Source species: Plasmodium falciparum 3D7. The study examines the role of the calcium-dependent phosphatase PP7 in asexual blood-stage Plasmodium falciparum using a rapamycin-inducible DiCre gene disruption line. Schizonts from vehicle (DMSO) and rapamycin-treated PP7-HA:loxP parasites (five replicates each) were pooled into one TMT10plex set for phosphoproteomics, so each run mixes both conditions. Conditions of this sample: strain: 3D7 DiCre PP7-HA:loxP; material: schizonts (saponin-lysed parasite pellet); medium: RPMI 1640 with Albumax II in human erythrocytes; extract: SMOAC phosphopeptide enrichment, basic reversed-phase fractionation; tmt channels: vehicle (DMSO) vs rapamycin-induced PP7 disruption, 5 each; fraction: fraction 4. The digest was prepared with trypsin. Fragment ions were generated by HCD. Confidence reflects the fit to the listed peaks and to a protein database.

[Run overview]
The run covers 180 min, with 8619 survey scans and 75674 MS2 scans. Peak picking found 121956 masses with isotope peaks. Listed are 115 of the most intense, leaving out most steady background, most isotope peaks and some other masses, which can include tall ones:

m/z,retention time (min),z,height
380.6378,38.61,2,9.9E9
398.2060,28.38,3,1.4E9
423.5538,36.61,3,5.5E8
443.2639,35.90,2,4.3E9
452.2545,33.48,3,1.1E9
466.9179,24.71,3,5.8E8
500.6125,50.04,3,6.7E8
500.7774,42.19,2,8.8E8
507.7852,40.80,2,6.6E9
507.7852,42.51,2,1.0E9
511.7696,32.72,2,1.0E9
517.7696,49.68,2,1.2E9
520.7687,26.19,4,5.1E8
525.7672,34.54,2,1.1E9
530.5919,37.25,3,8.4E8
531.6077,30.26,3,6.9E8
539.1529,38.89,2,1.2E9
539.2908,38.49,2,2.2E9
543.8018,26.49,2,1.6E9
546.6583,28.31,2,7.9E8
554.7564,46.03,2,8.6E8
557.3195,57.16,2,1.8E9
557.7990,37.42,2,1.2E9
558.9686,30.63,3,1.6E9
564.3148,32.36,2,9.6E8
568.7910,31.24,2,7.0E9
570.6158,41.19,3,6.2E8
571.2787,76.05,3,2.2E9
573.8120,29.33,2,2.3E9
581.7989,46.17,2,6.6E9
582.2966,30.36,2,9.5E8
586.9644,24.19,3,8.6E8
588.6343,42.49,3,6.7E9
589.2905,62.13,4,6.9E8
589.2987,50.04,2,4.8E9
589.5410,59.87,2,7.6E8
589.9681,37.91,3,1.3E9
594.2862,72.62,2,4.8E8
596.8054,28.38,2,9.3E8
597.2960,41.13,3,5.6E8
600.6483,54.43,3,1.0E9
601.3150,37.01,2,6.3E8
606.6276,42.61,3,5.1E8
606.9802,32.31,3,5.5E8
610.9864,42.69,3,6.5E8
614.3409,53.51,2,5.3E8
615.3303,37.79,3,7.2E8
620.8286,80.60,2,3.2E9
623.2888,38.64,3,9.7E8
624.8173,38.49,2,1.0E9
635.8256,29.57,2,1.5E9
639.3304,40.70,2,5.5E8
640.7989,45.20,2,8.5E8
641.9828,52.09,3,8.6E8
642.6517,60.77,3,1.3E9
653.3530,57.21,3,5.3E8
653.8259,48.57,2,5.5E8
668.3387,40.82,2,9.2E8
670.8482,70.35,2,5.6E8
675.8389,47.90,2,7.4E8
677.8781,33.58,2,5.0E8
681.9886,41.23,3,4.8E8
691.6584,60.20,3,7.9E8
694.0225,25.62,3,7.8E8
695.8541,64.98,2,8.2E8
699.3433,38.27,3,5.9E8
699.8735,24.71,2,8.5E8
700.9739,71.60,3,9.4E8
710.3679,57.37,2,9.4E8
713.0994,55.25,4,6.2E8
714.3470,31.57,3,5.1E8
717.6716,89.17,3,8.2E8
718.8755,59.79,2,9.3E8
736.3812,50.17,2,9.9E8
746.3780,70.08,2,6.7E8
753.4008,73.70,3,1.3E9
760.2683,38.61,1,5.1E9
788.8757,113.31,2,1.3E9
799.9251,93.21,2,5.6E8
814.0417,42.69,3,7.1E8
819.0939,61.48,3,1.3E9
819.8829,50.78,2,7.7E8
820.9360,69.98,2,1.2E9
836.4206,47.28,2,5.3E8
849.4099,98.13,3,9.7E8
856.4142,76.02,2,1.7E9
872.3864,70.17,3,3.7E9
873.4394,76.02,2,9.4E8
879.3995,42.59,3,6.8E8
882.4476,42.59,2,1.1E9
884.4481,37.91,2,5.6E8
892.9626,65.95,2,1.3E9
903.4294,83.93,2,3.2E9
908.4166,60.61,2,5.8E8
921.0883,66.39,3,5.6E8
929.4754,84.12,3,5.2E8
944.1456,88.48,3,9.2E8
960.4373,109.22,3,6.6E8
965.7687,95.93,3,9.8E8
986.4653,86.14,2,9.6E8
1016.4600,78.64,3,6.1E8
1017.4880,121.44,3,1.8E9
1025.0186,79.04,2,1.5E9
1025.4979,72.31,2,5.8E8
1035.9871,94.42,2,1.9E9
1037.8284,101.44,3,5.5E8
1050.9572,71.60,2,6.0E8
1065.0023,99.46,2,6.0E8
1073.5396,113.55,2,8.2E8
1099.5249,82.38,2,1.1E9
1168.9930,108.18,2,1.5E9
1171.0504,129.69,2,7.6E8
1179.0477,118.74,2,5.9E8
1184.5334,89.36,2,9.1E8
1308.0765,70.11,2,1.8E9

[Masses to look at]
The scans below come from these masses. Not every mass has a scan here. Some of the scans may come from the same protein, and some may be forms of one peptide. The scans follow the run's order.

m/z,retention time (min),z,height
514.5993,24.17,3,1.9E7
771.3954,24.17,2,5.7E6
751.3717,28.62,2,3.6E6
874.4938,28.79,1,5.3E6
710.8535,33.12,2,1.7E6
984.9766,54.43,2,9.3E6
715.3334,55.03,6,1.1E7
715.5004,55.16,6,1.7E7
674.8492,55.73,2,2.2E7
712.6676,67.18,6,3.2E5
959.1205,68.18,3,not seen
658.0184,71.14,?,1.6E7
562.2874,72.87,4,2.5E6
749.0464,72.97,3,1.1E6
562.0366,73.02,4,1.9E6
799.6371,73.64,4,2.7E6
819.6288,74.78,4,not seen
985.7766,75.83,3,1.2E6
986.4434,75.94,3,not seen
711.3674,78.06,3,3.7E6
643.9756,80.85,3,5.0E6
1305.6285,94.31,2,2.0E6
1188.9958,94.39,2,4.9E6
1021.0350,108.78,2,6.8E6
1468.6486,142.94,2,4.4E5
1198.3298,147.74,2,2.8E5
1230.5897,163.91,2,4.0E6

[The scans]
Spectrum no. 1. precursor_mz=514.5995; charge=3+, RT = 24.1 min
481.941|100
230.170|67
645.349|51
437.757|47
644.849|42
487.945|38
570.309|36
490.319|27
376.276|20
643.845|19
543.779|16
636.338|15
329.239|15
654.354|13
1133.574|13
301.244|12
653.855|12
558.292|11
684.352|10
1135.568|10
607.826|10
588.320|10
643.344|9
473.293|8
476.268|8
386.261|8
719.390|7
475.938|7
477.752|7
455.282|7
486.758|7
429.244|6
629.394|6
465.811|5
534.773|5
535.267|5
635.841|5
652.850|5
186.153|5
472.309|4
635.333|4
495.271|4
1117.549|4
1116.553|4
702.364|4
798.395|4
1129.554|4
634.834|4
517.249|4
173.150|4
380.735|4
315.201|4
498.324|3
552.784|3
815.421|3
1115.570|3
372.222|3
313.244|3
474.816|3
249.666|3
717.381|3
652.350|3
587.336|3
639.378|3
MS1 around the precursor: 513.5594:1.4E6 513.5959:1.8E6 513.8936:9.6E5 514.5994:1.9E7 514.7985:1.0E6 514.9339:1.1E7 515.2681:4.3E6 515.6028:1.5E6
First choice: [TMT6plex]-VGS[Phospho]DNNRNK[TMT6plex] (0.99)
Source protein: Uncharacterized protein (PF3D7_0203600, O96137)
Fragment matches: {"230.170": "intact tag", "301.244": "a_1+", "315.201": "y_3-NH3++", "329.239": "b_1+", "372.222": "y_4-NH3++", "376.276": "y_1+", "380.735": "y_4++", "386.261": "b_2+", "429.244": "y_5-NH3++", "437.757": "y_5++", "455.282": "b_3-H3PO4+", "472.309": "y_2-H2O+", "473.293": "y_2-NH3+", "477.752": "b_7-H3PO4++", "481.941": "parent-H3PO4+++", "486.758": "y_6-NH3++", "490.319": "y_2+", "495.271": "y_6++", "534.773": "b_8-H3PO4++", "558.292": "y_8-H3PO4++", "570.309": "b_4-H3PO4+", "629.394": "y_3-NH3+", "684.352": "b_5-H3PO4+", "798.395": "b_6-H3PO4+", "1115.570": "y_8-H3PO4+"}

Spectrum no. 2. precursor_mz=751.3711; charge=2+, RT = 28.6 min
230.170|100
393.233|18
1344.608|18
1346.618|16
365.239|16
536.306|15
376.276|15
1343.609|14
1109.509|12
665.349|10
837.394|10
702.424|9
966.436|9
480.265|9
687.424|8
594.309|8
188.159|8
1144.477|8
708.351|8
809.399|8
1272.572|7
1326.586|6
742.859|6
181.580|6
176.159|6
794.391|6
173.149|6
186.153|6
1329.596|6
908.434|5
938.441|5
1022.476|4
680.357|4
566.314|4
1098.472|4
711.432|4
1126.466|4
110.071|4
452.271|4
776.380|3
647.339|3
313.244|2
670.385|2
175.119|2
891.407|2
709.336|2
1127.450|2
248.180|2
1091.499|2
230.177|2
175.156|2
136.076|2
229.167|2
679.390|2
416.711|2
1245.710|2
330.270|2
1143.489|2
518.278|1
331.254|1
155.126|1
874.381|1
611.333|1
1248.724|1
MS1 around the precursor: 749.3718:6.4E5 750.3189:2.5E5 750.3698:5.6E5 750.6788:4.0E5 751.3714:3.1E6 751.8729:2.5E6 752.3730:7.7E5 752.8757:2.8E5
First choice: [TMT6plex]-YSNNEEC[Carbamidomethyl]K[TMT6plex] (0.99)
Source protein: Pfmc-2TM Maurer's cleft two transmembrane protein (PF3D7_0701600, A0A5K1K8N5)
Fragment matches: {"136.076": "immonium Y", "230.170": "intact tag", "365.239": "a_1+", "376.276": "y_1+", "393.233": "b_1+", "452.271": "a_2+", "480.265": "b_2+", "536.306": "y_2+", "566.314": "a_3+", "594.309": "b_3+", "647.339": "y_3-H2O+", "665.349": "y_3+", "680.357": "a_4+", "708.351": "b_4+", "742.859": "parent-NH3++", "776.380": "y_4-H2O+", "794.391": "y_4+", "809.399": "a_5+", "837.394": "b_5+", "891.407": "y_5-NH3+", "908.434": "y_5+", "938.441": "a_6+", "966.436": "b_6+", "1022.476": "y_6+", "1091.499": "y_7-H2O+", "1098.472": "a_7+", "1109.509": "y_7+", "1126.466": "b_7+"}

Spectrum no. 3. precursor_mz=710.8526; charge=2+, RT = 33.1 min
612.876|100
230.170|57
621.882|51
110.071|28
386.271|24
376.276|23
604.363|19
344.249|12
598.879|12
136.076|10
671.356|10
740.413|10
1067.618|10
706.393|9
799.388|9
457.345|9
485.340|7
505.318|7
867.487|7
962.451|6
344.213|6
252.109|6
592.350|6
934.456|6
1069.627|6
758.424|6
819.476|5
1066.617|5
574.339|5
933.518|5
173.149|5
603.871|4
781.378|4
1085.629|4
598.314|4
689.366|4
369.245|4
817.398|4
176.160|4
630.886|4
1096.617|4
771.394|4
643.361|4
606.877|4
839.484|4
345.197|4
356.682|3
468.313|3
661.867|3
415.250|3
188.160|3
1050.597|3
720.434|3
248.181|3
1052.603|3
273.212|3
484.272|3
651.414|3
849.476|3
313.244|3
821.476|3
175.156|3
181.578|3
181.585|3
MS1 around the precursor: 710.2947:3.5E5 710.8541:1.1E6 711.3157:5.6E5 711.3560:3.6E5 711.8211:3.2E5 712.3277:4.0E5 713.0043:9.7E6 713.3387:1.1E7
First choice: none found

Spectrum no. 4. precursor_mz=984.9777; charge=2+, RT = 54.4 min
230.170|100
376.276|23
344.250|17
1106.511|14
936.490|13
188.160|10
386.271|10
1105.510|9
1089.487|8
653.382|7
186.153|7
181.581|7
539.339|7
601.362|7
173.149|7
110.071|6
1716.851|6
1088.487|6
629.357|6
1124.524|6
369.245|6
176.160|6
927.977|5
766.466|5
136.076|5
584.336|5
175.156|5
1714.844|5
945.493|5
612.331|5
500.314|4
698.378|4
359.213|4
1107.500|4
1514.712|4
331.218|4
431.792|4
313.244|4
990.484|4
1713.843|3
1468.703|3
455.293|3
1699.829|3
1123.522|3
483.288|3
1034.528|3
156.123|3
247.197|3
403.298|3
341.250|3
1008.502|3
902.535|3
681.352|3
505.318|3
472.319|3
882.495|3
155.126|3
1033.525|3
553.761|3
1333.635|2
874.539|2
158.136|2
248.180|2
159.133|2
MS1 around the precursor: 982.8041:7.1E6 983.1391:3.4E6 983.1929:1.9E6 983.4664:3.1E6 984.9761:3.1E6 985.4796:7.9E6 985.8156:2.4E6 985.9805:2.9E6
First choice: [TMT6plex]-RNES[Phospho]YEDINYK[TMT6plex] (0.99)
Source protein: PI3K/PI4K catalytic domain-containing protein (PF3D7_1303800, Q8IES7)
Fragment matches: {"136.076": "immonium Y", "230.170": "intact tag", "376.276": "y_1+", "386.271": "b_1+", "472.319": "a_2+", "483.288": "b_2-NH3+", "500.314": "b_2+", "539.339": "y_2+", "601.362": "a_3+", "612.331": "b_3-NH3+", "629.357": "b_3+", "653.382": "y_3+", "698.378": "b_4-H3PO4+", "766.466": "y_4+", "990.484": "b_6-H3PO4+", "1105.510": "b_7-H3PO4+"}

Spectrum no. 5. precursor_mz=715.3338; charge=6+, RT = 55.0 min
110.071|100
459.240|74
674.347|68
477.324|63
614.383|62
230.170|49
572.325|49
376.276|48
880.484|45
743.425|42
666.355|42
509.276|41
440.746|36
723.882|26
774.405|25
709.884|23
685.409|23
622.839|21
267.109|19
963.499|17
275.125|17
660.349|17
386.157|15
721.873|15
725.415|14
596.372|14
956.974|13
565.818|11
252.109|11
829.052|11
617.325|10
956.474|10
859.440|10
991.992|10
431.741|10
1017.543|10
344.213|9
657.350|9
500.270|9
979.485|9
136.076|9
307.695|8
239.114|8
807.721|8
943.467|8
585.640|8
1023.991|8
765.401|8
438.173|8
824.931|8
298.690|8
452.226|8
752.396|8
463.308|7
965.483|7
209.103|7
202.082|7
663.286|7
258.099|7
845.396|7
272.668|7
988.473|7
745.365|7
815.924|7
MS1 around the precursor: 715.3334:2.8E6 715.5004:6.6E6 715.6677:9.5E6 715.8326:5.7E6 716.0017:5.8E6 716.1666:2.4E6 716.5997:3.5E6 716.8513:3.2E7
First choice: [TMT6plex]-NDIIYDRNNVTTS[Phospho]M[Oxidation]EAHNADNNQSNIHHEHTK[TMT6plex] (0.45); else [TMT6plex]-NDIIYDRNNVTT[Phospho]SM[Oxidation]EAHNADNNQSNIHHEHTK[TMT6plex] (0.25); else [TMT6plex]-NDIIYDRNNVTTSM[Oxidation]EAHNADNNQS[Phospho]NIHHEHTK[TMT6plex] (0.20); else [TMT6plex]-NDIIYDRNNVT[Phospho]TSM[Oxidation]EAHNADNNQSNIHHEHTK[TMT6plex] (0.05)
The fragments leave the site open.
Source protein: Uncharacterized protein (PF3D7_1363600, A0A5K1K954)
Fragment matches (best match): {"110.071": "immonium H", "136.076": "immonium Y", "202.082": "internal SN", "209.103": "internal AH", "230.170": "intact tag", "239.114": "internal HT", "252.109": "internal HN", "267.109": "internal HE", "275.125": "internal HH", "298.690": "y_3-H2O++", "307.695": "y_3++", "344.213": "b_1+", "376.276": "y_1+", "431.741": "y_5-H2O++", "438.173": "internal HNAD", "440.746": "y_5++", "452.226": "internal SNIH", "459.240": "b_2+", "477.324": "y_2+", "500.270": "y_6-H2O++", "509.276": "y_6++", "565.818": "y_7++", "572.325": "b_3+", "596.372": "y_3-H2O+", "614.383": "y_3+", "617.325": "b_8++", "622.839": "y_8++", "657.350": "y_9-H2O++", "666.355": "y_9++", "674.347": "b_9++", "685.409": "b_4+", "721.873": "y_10-NH3++", "723.882": "b_10++", "725.415": "y_4-H2O+", "743.425": "y_4+", "765.401": "b_11-H2O++", "774.405": "b_11++", "815.924": "b_12-H2O++", "824.931": "b_12++", "859.440": "b_13-H3PO4++", "880.484": "y_5+", "963.499": "b_6+", "1017.543": "y_6+"}

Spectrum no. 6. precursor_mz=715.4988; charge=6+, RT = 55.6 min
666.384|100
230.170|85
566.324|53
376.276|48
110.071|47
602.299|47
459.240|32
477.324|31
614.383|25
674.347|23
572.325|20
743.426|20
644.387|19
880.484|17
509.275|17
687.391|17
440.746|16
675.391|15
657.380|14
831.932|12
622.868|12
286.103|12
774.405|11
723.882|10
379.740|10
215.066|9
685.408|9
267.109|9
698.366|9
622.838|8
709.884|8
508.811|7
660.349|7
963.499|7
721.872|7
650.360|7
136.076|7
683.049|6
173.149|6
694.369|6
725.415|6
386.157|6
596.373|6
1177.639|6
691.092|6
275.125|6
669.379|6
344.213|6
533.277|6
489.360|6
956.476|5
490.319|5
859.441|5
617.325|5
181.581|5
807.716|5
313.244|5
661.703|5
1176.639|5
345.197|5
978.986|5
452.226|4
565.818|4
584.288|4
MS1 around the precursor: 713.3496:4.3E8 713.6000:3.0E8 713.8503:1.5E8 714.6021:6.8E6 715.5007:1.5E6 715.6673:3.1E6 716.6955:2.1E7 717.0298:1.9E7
First choice: [TMT6plex]-NDIIYDRNNVTTS[Phospho]M[Oxidation]EAHNADNNQSNIHHEHTK[TMT6plex] as its M+1 isotope (0.45); else [TMT6plex]-NDIIYDRNNVTT[Phospho]SM[Oxidation]EAHNADNNQSNIHHEHTK[TMT6plex] as its M+1 isotope (0.20); else [TMT6plex]-NDIIYDRNNVTTSM[Oxidation]EAHNADNNQS[Phospho]N[Deamidated]IHHEHTK[TMT6plex] (0.05); else [TMT6plex]-NDIIYDRNNVTTSM[Oxidation]EAHNADNNQS[Phospho]NIHHEHTK[TMT6plex] as its M+1 isotope (0.05)
Source protein: Uncharacterized protein (PF3D7_1363600, A0A5K1K954), if the peptide is right
Fragment matches (best match): {"110.071": "immonium H", "136.076": "immonium Y", "230.170": "intact tag", "267.109": "internal HE", "275.125": "internal HH", "344.213": "b_1+", "376.276": "y_1+", "440.746": "y_5++", "452.226": "internal SNIH", "459.240": "b_2+", "477.324": "y_2+", "509.275": "y_6++", "565.818": "y_7++", "566.324": "y_7++ iso1", "572.325": "b_3+", "596.373": "y_3-H2O+", "614.383": "y_3+", "617.325": "b_8++", "622.838": "y_8++", "674.347": "b_9++", "685.408": "b_4+", "721.872": "y_10-NH3++", "723.882": "b_10++", "725.415": "y_4-H2O+", "743.426": "y_4+", "774.405": "b_11++", "859.441": "b_13-H3PO4++", "880.484": "y_5+", "963.499": "b_6+"}

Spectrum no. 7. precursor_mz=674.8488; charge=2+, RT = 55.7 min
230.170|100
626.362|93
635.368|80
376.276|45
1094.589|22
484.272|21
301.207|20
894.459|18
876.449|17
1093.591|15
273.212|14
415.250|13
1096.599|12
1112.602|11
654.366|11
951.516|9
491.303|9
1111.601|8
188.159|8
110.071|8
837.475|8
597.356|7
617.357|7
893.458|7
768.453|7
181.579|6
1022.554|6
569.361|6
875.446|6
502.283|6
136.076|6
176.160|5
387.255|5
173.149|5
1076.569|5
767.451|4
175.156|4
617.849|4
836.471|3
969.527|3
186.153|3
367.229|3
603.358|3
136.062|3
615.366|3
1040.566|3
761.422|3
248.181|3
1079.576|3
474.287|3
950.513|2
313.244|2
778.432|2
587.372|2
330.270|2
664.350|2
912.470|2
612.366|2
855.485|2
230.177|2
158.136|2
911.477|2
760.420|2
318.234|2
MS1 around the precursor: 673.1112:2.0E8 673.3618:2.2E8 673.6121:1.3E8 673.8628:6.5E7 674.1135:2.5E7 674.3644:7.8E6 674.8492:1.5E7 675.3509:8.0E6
First choice: [TMT6plex]-ANS[Phospho]IYDK[TMT6plex] (0.99)
Source protein: Inner membrane complex suture component, putative (PF3D7_1341500, A0A5K1K8W3)
Fragment matches: {"136.076": "immonium Y", "230.170": "intact tag", "273.212": "a_1+", "301.207": "b_1+", "376.276": "y_1+", "387.255": "a_2+", "415.250": "b_2+", "484.272": "b_3-H3PO4+", "491.303": "y_2+", "597.356": "b_4-H3PO4+", "654.366": "y_3+", "760.420": "b_5-H3PO4+", "767.451": "y_4+", "836.471": "y_5-H3PO4+", "875.446": "b_6-H3PO4+", "950.513": "y_6-H3PO4+"}

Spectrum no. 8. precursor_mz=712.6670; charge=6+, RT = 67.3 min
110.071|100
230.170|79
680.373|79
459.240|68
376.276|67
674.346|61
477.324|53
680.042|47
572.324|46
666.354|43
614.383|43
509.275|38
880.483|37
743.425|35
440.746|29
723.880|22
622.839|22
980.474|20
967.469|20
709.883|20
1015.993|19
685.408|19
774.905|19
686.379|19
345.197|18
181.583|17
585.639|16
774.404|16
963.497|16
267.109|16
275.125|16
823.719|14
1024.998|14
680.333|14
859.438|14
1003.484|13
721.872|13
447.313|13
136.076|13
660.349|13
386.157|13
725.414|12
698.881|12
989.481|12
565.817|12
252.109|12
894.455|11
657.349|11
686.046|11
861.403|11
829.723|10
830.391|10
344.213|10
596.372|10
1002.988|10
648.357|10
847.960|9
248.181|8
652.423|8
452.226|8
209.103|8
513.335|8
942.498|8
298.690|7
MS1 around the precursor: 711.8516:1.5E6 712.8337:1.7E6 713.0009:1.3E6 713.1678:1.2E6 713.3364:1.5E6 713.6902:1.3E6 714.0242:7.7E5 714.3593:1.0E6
First choice: [TMT6plex]-NDIIYDRNNVTTS[Phospho]MEAHNADNNQSNIHHEHTK[TMT6plex] (0.75); else [TMT6plex]-NDIIYDRNNVTT[Phospho]SMEAHNADNNQSNIHHEHTK[TMT6plex] (0.20)
The fragments leave the site open.
Source protein: Uncharacterized protein (PF3D7_1363600, A0A5K1K954)
Fragment matches (best match): {"110.071": "immonium H", "136.076": "immonium Y", "209.103": "internal AH", "230.170": "intact tag", "252.109": "internal HN", "267.109": "internal HE", "275.125": "internal HH", "298.690": "y_3-H2O++", "344.213": "b_1+", "376.276": "y_1+", "440.746": "y_5++", "452.226": "internal SNIH", "459.240": "b_2+", "477.324": "y_2+", "509.275": "y_6++", "565.817": "y_7++", "572.324": "b_3+", "596.372": "y_3-H2O+", "614.383": "y_3+", "622.839": "y_8++", "657.349": "y_9-H2O++", "666.354": "y_9++", "674.346": "b_9++", "685.408": "b_4+", "721.872": "y_10-NH3++", "723.880": "b_10++", "725.414": "y_4-H2O+", "743.425": "y_4+", "774.404": "b_11++", "774.905": "b_11++ iso1", "859.438": "b_13-H3PO4++", "880.483": "y_5+", "963.497": "b_6+", "989.481": "b_15-H3PO4++", "1024.998": "b_16-H3PO4++"}

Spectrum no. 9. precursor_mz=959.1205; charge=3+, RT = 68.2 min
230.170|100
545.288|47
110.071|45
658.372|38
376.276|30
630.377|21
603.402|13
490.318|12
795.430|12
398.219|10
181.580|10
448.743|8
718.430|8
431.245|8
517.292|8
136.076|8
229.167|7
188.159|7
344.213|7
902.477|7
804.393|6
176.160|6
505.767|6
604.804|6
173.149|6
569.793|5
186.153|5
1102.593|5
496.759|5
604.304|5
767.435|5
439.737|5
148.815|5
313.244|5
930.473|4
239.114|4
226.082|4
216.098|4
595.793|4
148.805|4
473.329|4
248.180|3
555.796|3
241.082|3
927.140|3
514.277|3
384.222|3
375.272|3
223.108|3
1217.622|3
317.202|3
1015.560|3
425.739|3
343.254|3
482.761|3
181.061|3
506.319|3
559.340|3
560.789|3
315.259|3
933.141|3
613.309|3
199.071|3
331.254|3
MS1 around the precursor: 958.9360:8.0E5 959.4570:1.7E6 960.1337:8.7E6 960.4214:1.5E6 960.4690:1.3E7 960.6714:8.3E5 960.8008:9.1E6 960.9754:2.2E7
First choice: [TMT6plex]-NSNIHTNQSYTADSIS[Phospho]DDLNK[TMT6plex] (0.90); else [TMT6plex]-NSNIHTNQSYTADS[Phospho]ISDDLNK[TMT6plex] (0.05)
The fragments leave the site open.
Source protein: Uncharacterized protein (PF3D7_0203600, O96137)
Fragment matches (best match): {"110.071": "immonium H", "136.076": "immonium Y", "216.098": "internal TN", "230.170": "intact tag", "239.114": "internal HT", "344.213": "b_1+", "376.276": "y_1+", "398.219": "b_5++", "431.245": "b_2+", "439.737": "b_6-H2O++", "448.743": "b_6++", "490.318": "y_2+", "496.759": "b_7-H2O++", "505.767": "b_7++", "517.292": "a_3+", "545.288": "b_3+", "560.789": "b_8-H2O++", "569.793": "b_8++", "603.402": "y_3+", "604.304": "b_9-H2O++", "604.804": "b_9-H2O++ iso1", "613.309": "b_9++", "630.377": "a_4+", "658.372": "b_4+", "718.430": "y_4+", "767.435": "a_5+", "795.430": "b_5+", "902.477": "y_6-H3PO4+", "1015.560": "y_7-H3PO4+", "1102.593": "y_8-H3PO4+", "1217.622": "y_9-H3PO4+"}

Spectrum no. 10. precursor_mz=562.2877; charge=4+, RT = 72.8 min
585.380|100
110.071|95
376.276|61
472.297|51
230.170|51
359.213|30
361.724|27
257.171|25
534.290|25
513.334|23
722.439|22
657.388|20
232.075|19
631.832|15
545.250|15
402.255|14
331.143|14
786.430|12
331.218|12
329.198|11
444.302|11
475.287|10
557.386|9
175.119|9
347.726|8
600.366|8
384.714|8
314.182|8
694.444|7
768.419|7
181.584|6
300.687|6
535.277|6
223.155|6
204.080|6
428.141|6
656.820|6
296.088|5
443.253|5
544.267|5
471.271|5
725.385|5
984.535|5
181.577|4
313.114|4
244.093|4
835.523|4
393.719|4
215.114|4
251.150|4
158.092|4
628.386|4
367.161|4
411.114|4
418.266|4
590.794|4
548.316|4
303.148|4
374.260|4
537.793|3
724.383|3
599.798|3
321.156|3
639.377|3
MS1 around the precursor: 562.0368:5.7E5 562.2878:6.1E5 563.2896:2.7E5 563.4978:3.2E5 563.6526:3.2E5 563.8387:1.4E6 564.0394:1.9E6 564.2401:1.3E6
First choice: [TMT6plex]-EILHINES[Phospho]DVEGSHK[TMT6plex] as its M+1 isotope (0.99)
Source protein: RING zinc finger protein, putative (PF3D7_1012000, Q8IJS5)
Fragment matches: {"110.071": "immonium H", "223.155": "internal LH-CO", "230.170": "intact tag", "244.093": "internal NE", "251.150": "internal LH", "257.171": "y_2++", "300.687": "y_3++", "329.198": "y_4++", "331.218": "a_1+", "359.213": "b_1+", "361.724": "b_4++", "376.276": "y_1+", "384.714": "y_5-H2O++", "393.719": "y_5++", "418.266": "b_5++", "443.253": "y_6++", "444.302": "a_2+", "472.297": "b_2+", "475.287": "b_6++", "513.334": "y_2+", "535.277": "y_8-H3PO4++", "557.386": "a_3+", "585.380": "b_3+", "599.798": "y_9-H3PO4++", "600.366": "y_3+", "631.832": "b_9-H3PO4++", "639.377": "y_4-H2O+", "656.820": "y_10-H3PO4++", "657.388": "y_4+", "694.444": "a_4+", "722.439": "b_4+", "768.419": "y_5-H2O+", "786.430": "y_5+", "835.523": "b_5+"}

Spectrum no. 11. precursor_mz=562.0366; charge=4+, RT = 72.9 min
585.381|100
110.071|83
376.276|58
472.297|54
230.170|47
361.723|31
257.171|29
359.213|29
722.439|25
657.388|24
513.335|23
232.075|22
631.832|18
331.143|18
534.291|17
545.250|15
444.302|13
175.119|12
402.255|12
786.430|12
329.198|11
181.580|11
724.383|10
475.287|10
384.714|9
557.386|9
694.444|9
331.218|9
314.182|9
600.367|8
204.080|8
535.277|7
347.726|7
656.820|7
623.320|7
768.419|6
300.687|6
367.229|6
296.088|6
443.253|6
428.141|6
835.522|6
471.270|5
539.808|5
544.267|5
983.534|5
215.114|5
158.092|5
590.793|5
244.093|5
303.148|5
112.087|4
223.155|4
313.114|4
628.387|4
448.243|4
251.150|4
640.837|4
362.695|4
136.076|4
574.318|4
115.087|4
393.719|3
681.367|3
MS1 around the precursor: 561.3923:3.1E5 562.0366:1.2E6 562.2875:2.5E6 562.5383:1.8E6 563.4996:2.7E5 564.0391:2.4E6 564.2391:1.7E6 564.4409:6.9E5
First choice: [TMT6plex]-EILHINES[Phospho]DVEGSHK[TMT6plex] (0.99)
Source protein: RING zinc finger protein, putative (PF3D7_1012000, Q8IJS5)
Fragment matches: {"110.071": "immonium H", "223.155": "internal LH-CO", "230.170": "intact tag", "244.093": "internal NE", "251.150": "internal LH", "257.171": "y_2++", "300.687": "y_3++", "329.198": "y_4++", "331.218": "a_1+", "359.213": "b_1+", "361.723": "b_4++", "376.276": "y_1+", "384.714": "y_5-H2O++", "393.719": "y_5++", "443.253": "y_6++", "444.302": "a_2+", "472.297": "b_2+", "475.287": "b_6++", "513.335": "y_2+", "535.277": "y_8-H3PO4++", "539.808": "b_7++", "557.386": "a_3+", "574.318": "b_8-H3PO4++", "585.381": "b_3+", "600.367": "y_3+", "631.832": "b_9-H3PO4++", "656.820": "y_10-H3PO4++", "657.388": "y_4+", "681.367": "b_10-H3PO4++", "694.444": "a_4+", "722.439": "b_4+", "768.419": "y_5-H2O+", "786.430": "y_5+", "835.522": "b_5+"}

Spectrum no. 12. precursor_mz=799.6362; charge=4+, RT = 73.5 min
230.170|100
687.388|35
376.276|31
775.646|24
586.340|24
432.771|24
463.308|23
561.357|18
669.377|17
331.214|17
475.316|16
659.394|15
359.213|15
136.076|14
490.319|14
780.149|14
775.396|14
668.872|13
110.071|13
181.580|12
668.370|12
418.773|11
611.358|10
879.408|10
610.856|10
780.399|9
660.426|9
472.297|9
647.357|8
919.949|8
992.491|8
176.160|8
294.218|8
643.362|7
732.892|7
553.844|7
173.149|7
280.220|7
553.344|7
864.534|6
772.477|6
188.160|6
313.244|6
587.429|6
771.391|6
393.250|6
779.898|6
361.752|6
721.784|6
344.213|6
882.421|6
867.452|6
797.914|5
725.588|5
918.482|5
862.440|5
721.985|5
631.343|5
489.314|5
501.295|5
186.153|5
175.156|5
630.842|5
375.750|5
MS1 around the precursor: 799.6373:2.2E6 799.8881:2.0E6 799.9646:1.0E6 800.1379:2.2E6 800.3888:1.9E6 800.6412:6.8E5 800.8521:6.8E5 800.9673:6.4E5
First choice: [TMT6plex]-K[TMT6plex]YNIQDDEEEDNETIRS[Phospho]DSK[TMT6plex] (0.85); else [TMT6plex]-K[TMT6plex]YNIQDDEEEDNET[Phospho]IRSDSK[TMT6plex] (0.15)
The fragments leave the site open.
Source protein: Uncharacterized protein (PF3D7_0203600, O96137)
Fragment matches (best match): {"136.076": "immonium Y", "230.170": "intact tag", "294.218": "b_1++", "375.750": "b_2++", "376.276": "y_1+", "432.771": "b_3++", "463.308": "y_2+", "489.314": "b_4++", "553.344": "b_5++", "553.844": "b_5++ iso1", "587.429": "b_1+", "610.856": "b_6++", "611.358": "b_6++ iso1", "630.842": "y_9-H3PO4++", "631.343": "y_9-H3PO4++ iso1", "647.357": "y_4-H3PO4+", "668.370": "b_7++", "668.872": "b_7++ iso1", "669.377": "b_7++ iso2", "732.892": "b_8++", "864.534": "b_3+"}

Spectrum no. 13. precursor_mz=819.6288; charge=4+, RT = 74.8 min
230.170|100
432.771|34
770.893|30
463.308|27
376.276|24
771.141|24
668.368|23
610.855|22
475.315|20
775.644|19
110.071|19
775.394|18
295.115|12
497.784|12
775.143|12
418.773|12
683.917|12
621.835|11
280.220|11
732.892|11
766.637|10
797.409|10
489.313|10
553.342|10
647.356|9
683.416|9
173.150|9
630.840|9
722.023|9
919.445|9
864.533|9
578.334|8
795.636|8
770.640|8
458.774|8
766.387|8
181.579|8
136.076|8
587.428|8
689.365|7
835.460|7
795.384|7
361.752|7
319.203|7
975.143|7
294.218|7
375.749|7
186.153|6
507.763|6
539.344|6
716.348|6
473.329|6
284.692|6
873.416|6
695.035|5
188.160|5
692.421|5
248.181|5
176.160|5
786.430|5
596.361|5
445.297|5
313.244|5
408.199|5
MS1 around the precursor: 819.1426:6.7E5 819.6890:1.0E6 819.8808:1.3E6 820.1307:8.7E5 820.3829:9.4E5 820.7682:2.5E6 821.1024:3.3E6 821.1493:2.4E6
Against scan 12, the neutral mass is about 79.97 Da heavier. Recurring here: that scan's b_3++, b_4++, b_5++, b_6++, b_7++, b_8++, y_1+ and y_2+.
First choice: [TMT6plex]-K[TMT6plex]YNIQDDEEEDNET[Phospho]IRS[Phospho]DSK[TMT6plex] (0.99)
Source protein: Uncharacterized protein (PF3D7_0203600, O96137)
Fragment matches: {"136.076": "immonium Y", "230.170": "intact tag", "294.218": "b_1++", "375.749": "b_2++", "376.276": "y_1+", "432.771": "b_3++", "445.297": "y_2-H2O+", "458.774": "y_6-H3PO4++", "463.308": "y_2+", "489.313": "b_4++", "507.763": "y_6++", "553.342": "b_5++", "578.334": "y_3+", "587.428": "b_1+", "610.855": "b_6++", "647.356": "y_4-H3PO4+", "668.368": "b_7++", "732.892": "b_8++", "797.409": "b_9++", "864.533": "b_3+", "919.445": "b_11++"}

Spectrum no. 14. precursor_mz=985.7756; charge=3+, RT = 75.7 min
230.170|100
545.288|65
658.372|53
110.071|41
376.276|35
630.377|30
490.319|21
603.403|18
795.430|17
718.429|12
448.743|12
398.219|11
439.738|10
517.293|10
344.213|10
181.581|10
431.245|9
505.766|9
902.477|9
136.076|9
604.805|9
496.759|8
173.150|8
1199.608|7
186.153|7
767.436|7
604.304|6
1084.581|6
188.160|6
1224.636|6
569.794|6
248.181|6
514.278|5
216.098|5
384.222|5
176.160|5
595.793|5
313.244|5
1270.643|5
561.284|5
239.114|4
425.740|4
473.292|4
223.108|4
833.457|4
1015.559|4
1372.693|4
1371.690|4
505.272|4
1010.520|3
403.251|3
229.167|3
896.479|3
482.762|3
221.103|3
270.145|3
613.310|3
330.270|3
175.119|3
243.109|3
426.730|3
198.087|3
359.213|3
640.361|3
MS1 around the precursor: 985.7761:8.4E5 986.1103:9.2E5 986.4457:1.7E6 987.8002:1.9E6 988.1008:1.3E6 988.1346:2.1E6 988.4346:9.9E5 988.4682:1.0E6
First choice: [TMT6plex]-NSNIHTNQSYTADS[Phospho]IS[Phospho]DDLNK[TMT6plex] (0.35); else [TMT6plex]-NSNIHTNQS[Phospho]YTADSIS[Phospho]DDLNK[TMT6plex] (0.30); else [TMT6plex]-NSNIHTNQSY[Phospho]TADSIS[Phospho]DDLNK[TMT6plex] (0.15); else [TMT6plex]-NSNIHTNQSYT[Phospho]ADSIS[Phospho]DDLNK[TMT6plex] (0.10)
The fragments leave the site open.
Source protein: Uncharacterized protein (PF3D7_0203600, O96137)
Fragment matches (best match): {"110.071": "immonium H", "136.076": "immonium Y", "198.087": "internal TN-H2O", "216.098": "internal TN", "221.103": "internal HT-H2O", "230.170": "intact tag", "239.114": "internal HT", "243.109": "internal NQ", "344.213": "b_1+", "376.276": "y_1+", "398.219": "b_5++", "403.251": "a_2+", "431.245": "b_2+", "439.738": "b_6-H2O++", "448.743": "b_6++", "473.292": "y_2-NH3+", "490.319": "y_2+", "496.759": "b_7-H2O++", "505.766": "b_7++", "517.293": "a_3+", "545.288": "b_3+", "561.284": "b_8-NH3++", "569.794": "b_8++", "603.403": "y_3+", "604.304": "b_9-H2O++", "604.805": "b_9-H2O++ iso1", "613.310": "b_9++", "630.377": "a_4+", "640.361": "b_4-H2O+", "658.372": "b_4+", "718.429": "y_4+", "767.436": "a_5+", "795.430": "b_5+", "833.457": "y_5+", "896.479": "b_6+", "902.477": "y_6-H3PO4+", "1010.520": "b_7+", "1015.559": "y_7-H3PO4+"}

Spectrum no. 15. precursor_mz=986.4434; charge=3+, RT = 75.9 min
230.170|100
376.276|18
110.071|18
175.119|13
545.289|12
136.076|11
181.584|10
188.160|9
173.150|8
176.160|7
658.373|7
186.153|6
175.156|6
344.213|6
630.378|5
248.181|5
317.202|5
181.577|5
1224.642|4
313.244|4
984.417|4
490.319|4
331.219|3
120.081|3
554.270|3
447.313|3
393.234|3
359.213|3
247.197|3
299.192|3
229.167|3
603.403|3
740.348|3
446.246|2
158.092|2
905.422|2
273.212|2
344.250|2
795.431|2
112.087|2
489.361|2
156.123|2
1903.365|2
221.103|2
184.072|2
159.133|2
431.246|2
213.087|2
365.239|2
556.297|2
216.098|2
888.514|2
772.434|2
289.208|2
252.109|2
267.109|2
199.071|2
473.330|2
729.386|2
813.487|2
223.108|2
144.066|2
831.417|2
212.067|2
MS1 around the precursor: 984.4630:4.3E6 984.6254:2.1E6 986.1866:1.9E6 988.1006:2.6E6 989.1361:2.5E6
First choice: [TMT6plex]-NSNIHTNQSYTADS[Phospho]IS[Phospho]DDLNK[TMT6plex] as its M+2 isotope (0.10); else [TMT6plex]-NSNIHT[Phospho]NQSYTADSIS[Phospho]DDLNK[TMT6plex] as its M+2 isotope (0.10); else [TMT6plex]-NSNIHT[Phospho]NQSYTADS[Phospho]ISDDLNK[TMT6plex] as its M+2 isotope (0.10); else [TMT6plex]-NSNIHTNQSY[Phospho]TADSIS[Phospho]DDLNK[TMT6plex] as its M+2 isotope (0.05)
The fragments leave the site open.
Source protein: Uncharacterized protein (PF3D7_0203600, O96137), if the peptide is right
Fragment matches (best match): {"110.071": "immonium H", "136.076": "immonium Y", "230.170": "intact tag", "344.213": "b_1+", "376.276": "y_1+", "431.246": "b_2+", "490.319": "y_2+", "545.289": "b_3+", "603.403": "y_3+", "630.378": "a_4+", "658.373": "b_4+", "795.431": "b_5+"}

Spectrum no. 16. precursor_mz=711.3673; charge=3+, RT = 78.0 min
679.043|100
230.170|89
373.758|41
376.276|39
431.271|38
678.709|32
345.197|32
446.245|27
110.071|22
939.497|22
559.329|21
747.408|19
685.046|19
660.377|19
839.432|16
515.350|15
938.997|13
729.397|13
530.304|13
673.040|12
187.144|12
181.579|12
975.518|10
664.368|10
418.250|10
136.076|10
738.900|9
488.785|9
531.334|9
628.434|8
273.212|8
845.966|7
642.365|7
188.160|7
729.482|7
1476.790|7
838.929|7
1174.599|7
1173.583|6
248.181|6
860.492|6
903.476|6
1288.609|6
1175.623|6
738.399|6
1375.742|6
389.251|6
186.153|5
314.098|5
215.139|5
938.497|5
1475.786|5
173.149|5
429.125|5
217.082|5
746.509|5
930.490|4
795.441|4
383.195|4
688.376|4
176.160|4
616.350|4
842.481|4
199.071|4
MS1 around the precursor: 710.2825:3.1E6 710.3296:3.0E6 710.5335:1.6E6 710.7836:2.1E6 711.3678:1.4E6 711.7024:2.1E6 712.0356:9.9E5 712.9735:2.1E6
First choice: [TMT6plex]-DTITSLDT[Phospho]DDTLRK[TMT6plex] (0.99)
Source protein: PI3K/PI4K catalytic domain-containing protein (PF3D7_1303800, Q8IES7)
Fragment matches: {"187.144": "internal TI-CO", "199.071": "internal DT-H2O", "215.139": "internal TI", "217.082": "internal DT", "230.170": "intact tag", "345.197": "b_1+", "373.758": "y_4++", "376.276": "y_1+", "418.250": "a_2+", "431.271": "y_5++", "446.245": "b_2+", "488.785": "y_6++", "515.350": "y_2-NH3+", "530.304": "y_7-H3PO4++", "531.334": "a_3+", "559.329": "b_3+", "628.434": "y_3-NH3+", "642.365": "b_4-H2O+", "660.377": "b_4+", "678.709": "parent-H3PO4+++", "729.397": "b_5-H2O+", "729.482": "y_4-NH3+", "738.399": "y_11-H3PO4++", "738.900": "y_11-H3PO4++ iso1", "746.509": "y_4+", "747.408": "b_5+", "842.481": "b_6-H2O+", "860.492": "b_6+", "975.518": "b_7+", "1173.583": "b_9-H3PO4+", "1288.609": "b_10-H3PO4+", "1475.786": "y_11-H3PO4+", "1476.790": "y_11-H3PO4+ iso1"}

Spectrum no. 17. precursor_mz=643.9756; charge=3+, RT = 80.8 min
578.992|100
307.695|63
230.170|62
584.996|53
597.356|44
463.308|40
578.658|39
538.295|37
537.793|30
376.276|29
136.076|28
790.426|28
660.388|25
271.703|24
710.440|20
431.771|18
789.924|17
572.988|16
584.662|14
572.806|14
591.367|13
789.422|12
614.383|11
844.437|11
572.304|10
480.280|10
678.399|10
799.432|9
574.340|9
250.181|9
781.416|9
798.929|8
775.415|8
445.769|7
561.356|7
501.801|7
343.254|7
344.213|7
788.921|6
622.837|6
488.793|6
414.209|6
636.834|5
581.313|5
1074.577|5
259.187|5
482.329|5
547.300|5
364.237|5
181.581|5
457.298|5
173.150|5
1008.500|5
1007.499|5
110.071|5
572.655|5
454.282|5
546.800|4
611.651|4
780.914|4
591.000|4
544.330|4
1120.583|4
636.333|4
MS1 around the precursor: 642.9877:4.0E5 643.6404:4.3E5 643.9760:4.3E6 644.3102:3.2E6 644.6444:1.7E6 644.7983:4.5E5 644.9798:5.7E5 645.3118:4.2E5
First choice: [TMT6plex]-LRDIYS[Phospho]DS[Phospho]QSK[TMT6plex] (0.99)
Source protein: Uncharacterized protein (PF3D7_0203600, O96137)
Fragment matches: {"136.076": "immonium Y", "230.170": "intact tag", "250.181": "b_2++", "307.695": "b_3++", "343.254": "b_1+", "364.237": "b_4++", "376.276": "y_1+", "445.769": "b_5++", "463.308": "y_2+", "480.280": "b_6-H3PO4++", "482.329": "b_2-NH3+", "537.793": "b_7-H3PO4++", "538.295": "b_7-H3PO4++ iso1", "574.340": "y_3-NH3+", "591.367": "y_3+", "597.356": "b_3-NH3+", "614.383": "b_3+", "660.388": "y_4-H3PO4+", "710.440": "b_4-NH3+", "775.415": "y_5-H3PO4+", "1074.577": "b_7-H3PO4+"}

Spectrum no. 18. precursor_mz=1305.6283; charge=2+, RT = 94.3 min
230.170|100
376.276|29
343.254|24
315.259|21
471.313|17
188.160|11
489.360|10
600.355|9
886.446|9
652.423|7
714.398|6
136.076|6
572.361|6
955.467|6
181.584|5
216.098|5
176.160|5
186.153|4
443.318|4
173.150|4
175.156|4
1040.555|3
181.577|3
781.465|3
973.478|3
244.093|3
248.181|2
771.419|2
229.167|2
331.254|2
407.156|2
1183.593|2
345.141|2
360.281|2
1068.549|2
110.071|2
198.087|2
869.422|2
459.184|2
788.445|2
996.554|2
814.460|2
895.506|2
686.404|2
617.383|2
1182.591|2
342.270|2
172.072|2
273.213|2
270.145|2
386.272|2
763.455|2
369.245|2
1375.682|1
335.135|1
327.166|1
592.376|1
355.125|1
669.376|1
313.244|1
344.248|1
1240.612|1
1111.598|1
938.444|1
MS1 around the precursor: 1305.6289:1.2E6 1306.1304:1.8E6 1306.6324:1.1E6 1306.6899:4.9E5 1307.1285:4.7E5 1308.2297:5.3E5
First choice: [TMT6plex]-IQENGDSINGY[Phospho]NTNEYIK[TMT6plex] (0.50); else [TMT6plex]-IQENGDS[Phospho]INGYNTNEYIK[TMT6plex] (0.45)
The fragments leave the site open.
Source protein: Inner membrane complex suture component, putative (PF3D7_1341500, A0A5K1K8W3)
Fragment matches (best match): {"136.076": "immonium Y", "172.072": "internal NG", "198.087": "internal NT-H2O", "216.098": "internal NT", "230.170": "intact tag", "244.093": "internal EN", "315.259": "a_1+", "343.254": "b_1+", "345.141": "internal TNE", "376.276": "y_1+", "407.156": "internal NEY", "443.318": "a_2+", "459.184": "internal NTNE", "471.313": "b_2+", "489.360": "y_2+", "572.361": "a_3+", "600.355": "b_3+", "652.423": "y_3+", "686.404": "a_4+", "714.398": "b_4+", "763.455": "y_4-H2O+", "771.419": "b_5+", "781.465": "y_4+", "869.422": "b_6-NH3+", "886.446": "b_6+", "895.506": "y_5+", "955.467": "b_7-H2O+", "973.478": "b_7+", "996.554": "y_6+", "1068.549": "b_8-H2O+", "1182.591": "b_9-H2O+", "1183.593": "b_9-H2O+ iso1"}

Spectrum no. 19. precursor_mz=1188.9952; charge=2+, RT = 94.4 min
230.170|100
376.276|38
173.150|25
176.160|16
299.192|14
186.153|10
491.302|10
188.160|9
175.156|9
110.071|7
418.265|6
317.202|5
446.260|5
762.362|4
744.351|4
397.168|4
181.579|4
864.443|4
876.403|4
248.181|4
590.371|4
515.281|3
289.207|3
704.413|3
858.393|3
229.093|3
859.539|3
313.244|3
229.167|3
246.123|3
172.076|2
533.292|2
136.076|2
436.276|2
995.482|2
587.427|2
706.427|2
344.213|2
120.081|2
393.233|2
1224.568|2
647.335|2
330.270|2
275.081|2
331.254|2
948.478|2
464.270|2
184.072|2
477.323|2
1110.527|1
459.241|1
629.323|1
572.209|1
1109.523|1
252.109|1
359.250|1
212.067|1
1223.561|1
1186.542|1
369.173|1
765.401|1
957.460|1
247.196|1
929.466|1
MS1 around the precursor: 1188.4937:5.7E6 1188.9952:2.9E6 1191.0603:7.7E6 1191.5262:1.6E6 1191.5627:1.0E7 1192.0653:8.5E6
First choice: not identified

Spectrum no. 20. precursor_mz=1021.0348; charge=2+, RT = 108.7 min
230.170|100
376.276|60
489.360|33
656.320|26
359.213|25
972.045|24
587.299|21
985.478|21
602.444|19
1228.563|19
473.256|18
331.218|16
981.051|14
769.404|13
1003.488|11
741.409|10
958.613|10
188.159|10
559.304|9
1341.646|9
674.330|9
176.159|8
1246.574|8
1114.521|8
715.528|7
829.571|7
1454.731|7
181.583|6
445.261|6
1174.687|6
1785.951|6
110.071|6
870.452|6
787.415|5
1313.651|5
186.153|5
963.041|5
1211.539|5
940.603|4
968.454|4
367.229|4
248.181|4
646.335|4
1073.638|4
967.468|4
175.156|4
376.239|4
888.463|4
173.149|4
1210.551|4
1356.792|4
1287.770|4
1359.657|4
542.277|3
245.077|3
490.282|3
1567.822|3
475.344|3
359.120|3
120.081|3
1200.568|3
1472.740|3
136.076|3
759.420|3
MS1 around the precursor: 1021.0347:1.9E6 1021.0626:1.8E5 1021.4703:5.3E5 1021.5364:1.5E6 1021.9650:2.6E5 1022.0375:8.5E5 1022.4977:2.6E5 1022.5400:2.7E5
First choice: [TMT6plex]-ENNSLT[Phospho]DENLLLK[TMT6plex] (0.55); else [TMT6plex]-ENNS[Phospho]LTDENLLLK[TMT6plex] (0.40)
The fragments leave the site open.
Source protein: RING zinc finger protein, putative (PF3D7_1012000, Q8IJS5)
Fragment matches (best match): {"230.170": "intact tag", "245.077": "internal DE", "331.218": "a_1+", "359.120": "internal DEN", "359.213": "b_1+", "376.276": "y_1+", "445.261": "a_2+", "473.256": "b_2+", "489.360": "y_2+", "559.304": "a_3+", "587.299": "b_3+", "602.444": "y_3+", "646.335": "a_4+", "656.320": "b_4-H2O+", "674.330": "b_4+", "715.528": "y_4+", "759.420": "a_5+", "769.404": "b_5-H2O+", "787.415": "b_5+", "829.571": "y_5+", "870.452": "b_6-H3PO4+", "940.603": "y_6-H2O+", "958.613": "y_6+", "972.045": "parent-H3PO4++", "985.478": "b_7-H3PO4+", "1073.638": "y_7+", "1114.521": "b_8-H3PO4+", "1228.563": "b_9-H3PO4+", "1341.646": "b_10-H3PO4+", "1356.792": "y_10-H3PO4+", "1454.731": "b_11-H3PO4+", "1567.822": "b_12-H3PO4+"}

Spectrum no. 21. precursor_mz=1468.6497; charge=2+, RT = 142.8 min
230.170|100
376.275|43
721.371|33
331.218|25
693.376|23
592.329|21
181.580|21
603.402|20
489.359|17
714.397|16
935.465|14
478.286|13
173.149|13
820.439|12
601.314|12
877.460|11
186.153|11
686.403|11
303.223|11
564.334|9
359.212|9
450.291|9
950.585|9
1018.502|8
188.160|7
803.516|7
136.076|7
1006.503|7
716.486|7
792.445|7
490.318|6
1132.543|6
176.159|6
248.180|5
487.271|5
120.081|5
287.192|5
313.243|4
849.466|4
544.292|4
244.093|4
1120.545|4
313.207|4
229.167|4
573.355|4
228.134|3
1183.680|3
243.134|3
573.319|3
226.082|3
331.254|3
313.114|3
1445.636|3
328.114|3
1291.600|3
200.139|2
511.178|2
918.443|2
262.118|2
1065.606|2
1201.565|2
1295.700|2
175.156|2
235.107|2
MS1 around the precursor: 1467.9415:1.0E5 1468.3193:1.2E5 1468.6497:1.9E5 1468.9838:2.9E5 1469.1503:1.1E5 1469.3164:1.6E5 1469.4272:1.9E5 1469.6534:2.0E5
First choice: [TMT6plex]-TFNEVDT[Phospho]NS[Phospho]EDTEDFSINIK[TMT6plex] (0.90); else [TMT6plex]-TFNEVDT[Phospho]NSEDT[Phospho]EDFSINIK[TMT6plex] (0.05)
The fragments leave the site open.
Source protein: Uncharacterized protein (PF3D7_0203600, O96137)
Fragment matches (best match): {"120.081": "immonium F", "200.139": "internal IN-CO", "226.082": "internal NE-H2O", "228.134": "internal IN", "230.170": "intact tag", "235.107": "internal FS", "244.093": "internal NE", "262.118": "internal FN", "303.223": "a_1+", "331.218": "b_1+", "376.275": "y_1+", "450.291": "a_2+", "478.286": "b_2+", "489.359": "y_2+", "564.334": "a_3+", "592.329": "b_3+", "603.402": "y_3+", "693.376": "a_4+", "716.486": "y_4+", "721.371": "b_4+", "792.445": "a_5+", "803.516": "y_5+", "820.439": "b_5+", "918.443": "b_6-NH3+", "935.465": "b_6+", "950.585": "y_6+", "1018.502": "b_7-H3PO4+", "1065.606": "y_7+", "1132.543": "b_8-H3PO4+", "1295.700": "y_9+"}

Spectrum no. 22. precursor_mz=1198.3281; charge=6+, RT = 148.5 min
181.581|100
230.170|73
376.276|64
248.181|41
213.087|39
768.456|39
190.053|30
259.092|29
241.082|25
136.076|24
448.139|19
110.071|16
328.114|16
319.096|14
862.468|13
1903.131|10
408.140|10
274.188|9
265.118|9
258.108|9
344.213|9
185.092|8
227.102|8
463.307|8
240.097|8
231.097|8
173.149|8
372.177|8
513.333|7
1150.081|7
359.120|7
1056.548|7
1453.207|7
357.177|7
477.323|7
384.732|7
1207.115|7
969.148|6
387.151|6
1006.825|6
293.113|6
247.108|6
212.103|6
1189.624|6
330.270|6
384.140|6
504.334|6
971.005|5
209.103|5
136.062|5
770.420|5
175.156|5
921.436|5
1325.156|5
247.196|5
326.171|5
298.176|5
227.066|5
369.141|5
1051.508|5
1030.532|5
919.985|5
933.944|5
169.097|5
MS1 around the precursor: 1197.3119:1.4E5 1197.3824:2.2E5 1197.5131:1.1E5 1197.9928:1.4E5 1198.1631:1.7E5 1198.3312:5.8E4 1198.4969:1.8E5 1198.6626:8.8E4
First choice: none found

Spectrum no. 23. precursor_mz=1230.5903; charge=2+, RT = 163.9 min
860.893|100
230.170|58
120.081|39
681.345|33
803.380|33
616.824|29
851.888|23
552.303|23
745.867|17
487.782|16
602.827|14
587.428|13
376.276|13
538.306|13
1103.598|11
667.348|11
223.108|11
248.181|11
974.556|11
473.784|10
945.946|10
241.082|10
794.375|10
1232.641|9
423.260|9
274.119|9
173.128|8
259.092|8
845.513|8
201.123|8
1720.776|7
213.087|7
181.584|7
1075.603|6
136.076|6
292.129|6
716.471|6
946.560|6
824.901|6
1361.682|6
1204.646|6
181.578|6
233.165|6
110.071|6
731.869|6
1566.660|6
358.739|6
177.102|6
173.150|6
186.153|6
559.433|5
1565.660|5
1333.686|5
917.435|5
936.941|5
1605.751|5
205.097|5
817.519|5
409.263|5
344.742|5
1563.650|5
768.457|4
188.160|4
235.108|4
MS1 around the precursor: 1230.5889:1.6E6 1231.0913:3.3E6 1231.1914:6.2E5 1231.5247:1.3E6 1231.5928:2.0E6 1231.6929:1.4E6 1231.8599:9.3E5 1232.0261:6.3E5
First choice: [TMT6plex]-K[TMT6plex]EEEEEEEDDLGFSLFG (0.99)
Source protein: Large ribosomal subunit protein P2 (MAL3P3.19, O00806)
Fragment matches: {"120.081": "immonium F", "173.128": "internal SL-CO", "201.123": "internal SL", "205.097": "y_2-H2O+", "223.108": "y_2+", "230.170": "intact tag", "235.108": "internal FS", "241.082": "internal EE-H2O", "259.092": "internal EE", "274.119": "internal GFS-H2O", "292.129": "internal GFS", "559.433": "a_1+", "587.428": "b_1+", "716.471": "b_2+", "745.867": "b_8++", "794.375": "b_9-H2O++", "803.380": "b_9++", "817.519": "a_3+", "845.513": "b_3+", "851.888": "b_10-H2O++", "860.893": "b_10++", "917.435": "b_11++", "936.941": "b_12-H2O++", "945.946": "b_12++", "946.560": "a_4+", "974.556": "b_4+", "1075.603": "a_5+", "1103.598": "b_5+", "1204.646": "a_6+", "1232.641": "b_6+", "1333.686": "a_7+", "1361.682": "b_7+", "1605.751": "b_9+", "1720.776": "b_10+"}

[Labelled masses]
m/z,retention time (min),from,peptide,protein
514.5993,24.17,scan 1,[TMT6plex]-VGS[Phospho]DNNRNK[TMT6plex],Uncharacterized protein (O96137)
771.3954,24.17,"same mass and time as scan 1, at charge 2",[TMT6plex]-VGS[Phospho]DNNRNK[TMT6plex],Uncharacterized protein (O96137)
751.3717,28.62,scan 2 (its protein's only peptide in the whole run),[TMT6plex]-YSNNEEC[Carbamidomethyl]K[TMT6plex],Pfmc-2TM Maurer's cleft two transmembrane protein (A0A5K1K8N5) (rests on one peptide)
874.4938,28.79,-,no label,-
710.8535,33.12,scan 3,no label,-
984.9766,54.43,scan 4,[TMT6plex]-RNES[Phospho]YEDINYK[TMT6plex],PI3K/PI4K catalytic domain-containing protein (Q8IES7)
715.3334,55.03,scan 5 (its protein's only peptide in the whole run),[TMT6plex]-NDIIYDRNNVTTS[Phospho]M[Oxidation]EAHNADNNQSNIHHEHTK[TMT6plex] (site uncertain),Uncharacterized protein (A0A5K1K954) (rests on one peptide)
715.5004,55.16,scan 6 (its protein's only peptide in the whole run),[TMT6plex]-NDIIYDRNNVTTS[Phospho]M[Oxidation]EAHNADNNQSNIHHEHTK[TMT6plex] as its M+1 isotope (only a guess),"Uncharacterized protein (A0A5K1K954), if the peptide is right (rests on one peptide)"
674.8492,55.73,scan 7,[TMT6plex]-ANS[Phospho]IYDK[TMT6plex],"Inner membrane complex suture component, putative (A0A5K1K8W3)"
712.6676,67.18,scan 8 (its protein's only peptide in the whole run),[TMT6plex]-NDIIYDRNNVTTS[Phospho]MEAHNADNNQSNIHHEHTK[TMT6plex] (site uncertain),Uncharacterized protein (A0A5K1K954) (rests on one peptide)
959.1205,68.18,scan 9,[TMT6plex]-NSNIHTNQSYTADSIS[Phospho]DDLNK[TMT6plex] (site uncertain),Uncharacterized protein (O96137)
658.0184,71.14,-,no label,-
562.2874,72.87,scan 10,[TMT6plex]-EILHINES[Phospho]DVEGSHK[TMT6plex] as its M+1 isotope,"RING zinc finger protein, putative (Q8IJS5)"
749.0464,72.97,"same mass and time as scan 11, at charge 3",[TMT6plex]-EILHINES[Phospho]DVEGSHK[TMT6plex],"RING zinc finger protein, putative (Q8IJS5)"
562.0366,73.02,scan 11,[TMT6plex]-EILHINES[Phospho]DVEGSHK[TMT6plex],"RING zinc finger protein, putative (Q8IJS5)"
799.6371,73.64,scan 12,[TMT6plex]-K[TMT6plex]YNIQDDEEEDNETIRS[Phospho]DSK[TMT6plex] (site uncertain),Uncharacterized protein (O96137)
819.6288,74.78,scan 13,[TMT6plex]-K[TMT6plex]YNIQDDEEEDNET[Phospho]IRS[Phospho]DSK[TMT6plex],Uncharacterized protein (O96137)
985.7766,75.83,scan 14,[TMT6plex]-NSNIHTNQSYTADS[Phospho]IS[Phospho]DDLNK[TMT6plex] (site uncertain),Uncharacterized protein (O96137)
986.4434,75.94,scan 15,[TMT6plex]-NSNIHTNQSYTADS[Phospho]IS[Phospho]DDLNK[TMT6plex] as its M+2 isotope (only a guess),"Uncharacterized protein (O96137), if the peptide is right"
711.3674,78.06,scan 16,[TMT6plex]-DTITSLDT[Phospho]DDTLRK[TMT6plex],PI3K/PI4K catalytic domain-containing protein (Q8IES7)
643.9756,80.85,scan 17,[TMT6plex]-LRDIYS[Phospho]DS[Phospho]QSK[TMT6plex],Uncharacterized protein (O96137)
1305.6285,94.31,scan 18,[TMT6plex]-IQENGDSINGY[Phospho]NTNEYIK[TMT6plex] (site uncertain),"Inner membrane complex suture component, putative (A0A5K1K8W3)"
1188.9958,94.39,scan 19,no label,-
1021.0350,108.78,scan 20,[TMT6plex]-ENNSLT[Phospho]DENLLLK[TMT6plex] (site uncertain),"RING zinc finger protein, putative (Q8IJS5)"
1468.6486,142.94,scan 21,[TMT6plex]-TFNEVDT[Phospho]NS[Phospho]EDTEDFSINIK[TMT6plex] (site uncertain),Uncharacterized protein (O96137)
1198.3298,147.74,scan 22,no label,-
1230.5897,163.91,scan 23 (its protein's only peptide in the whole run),[TMT6plex]-K[TMT6plex]EEEEEEEDDLGFSLFG,MAL3P3.19 (rests on one peptide)

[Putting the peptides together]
- Scans 1, 9, 12, 13, 14, 17 and 21: 5 peptides of Uncharacterized protein (PF3D7_0203600, O96137). These scans cover residues 157-186, 205-235 and 613-632 of its 635 residues. Scan 15 may belong here too.
- Scans 4 and 16: 2 peptides of PI3K/PI4K catalytic domain-containing protein (PF3D7_1303800, Q8IES7). These scans cover residues 6374-6387 and 6392-6402 of its 9271 residues.
- Scans 7 and 18: 2 peptides of Inner membrane complex suture component, putative (PF3D7_1341500, A0A5K1K8W3). These scans cover residues 2-8 and 216-233 of its 508 residues.
- Scans 10, 11 and 20: 2 peptides of RING zinc finger protein, putative (PF3D7_1012000, Q8IJS5). These scans cover residues 31-45 and 642-654 of its 781 residues.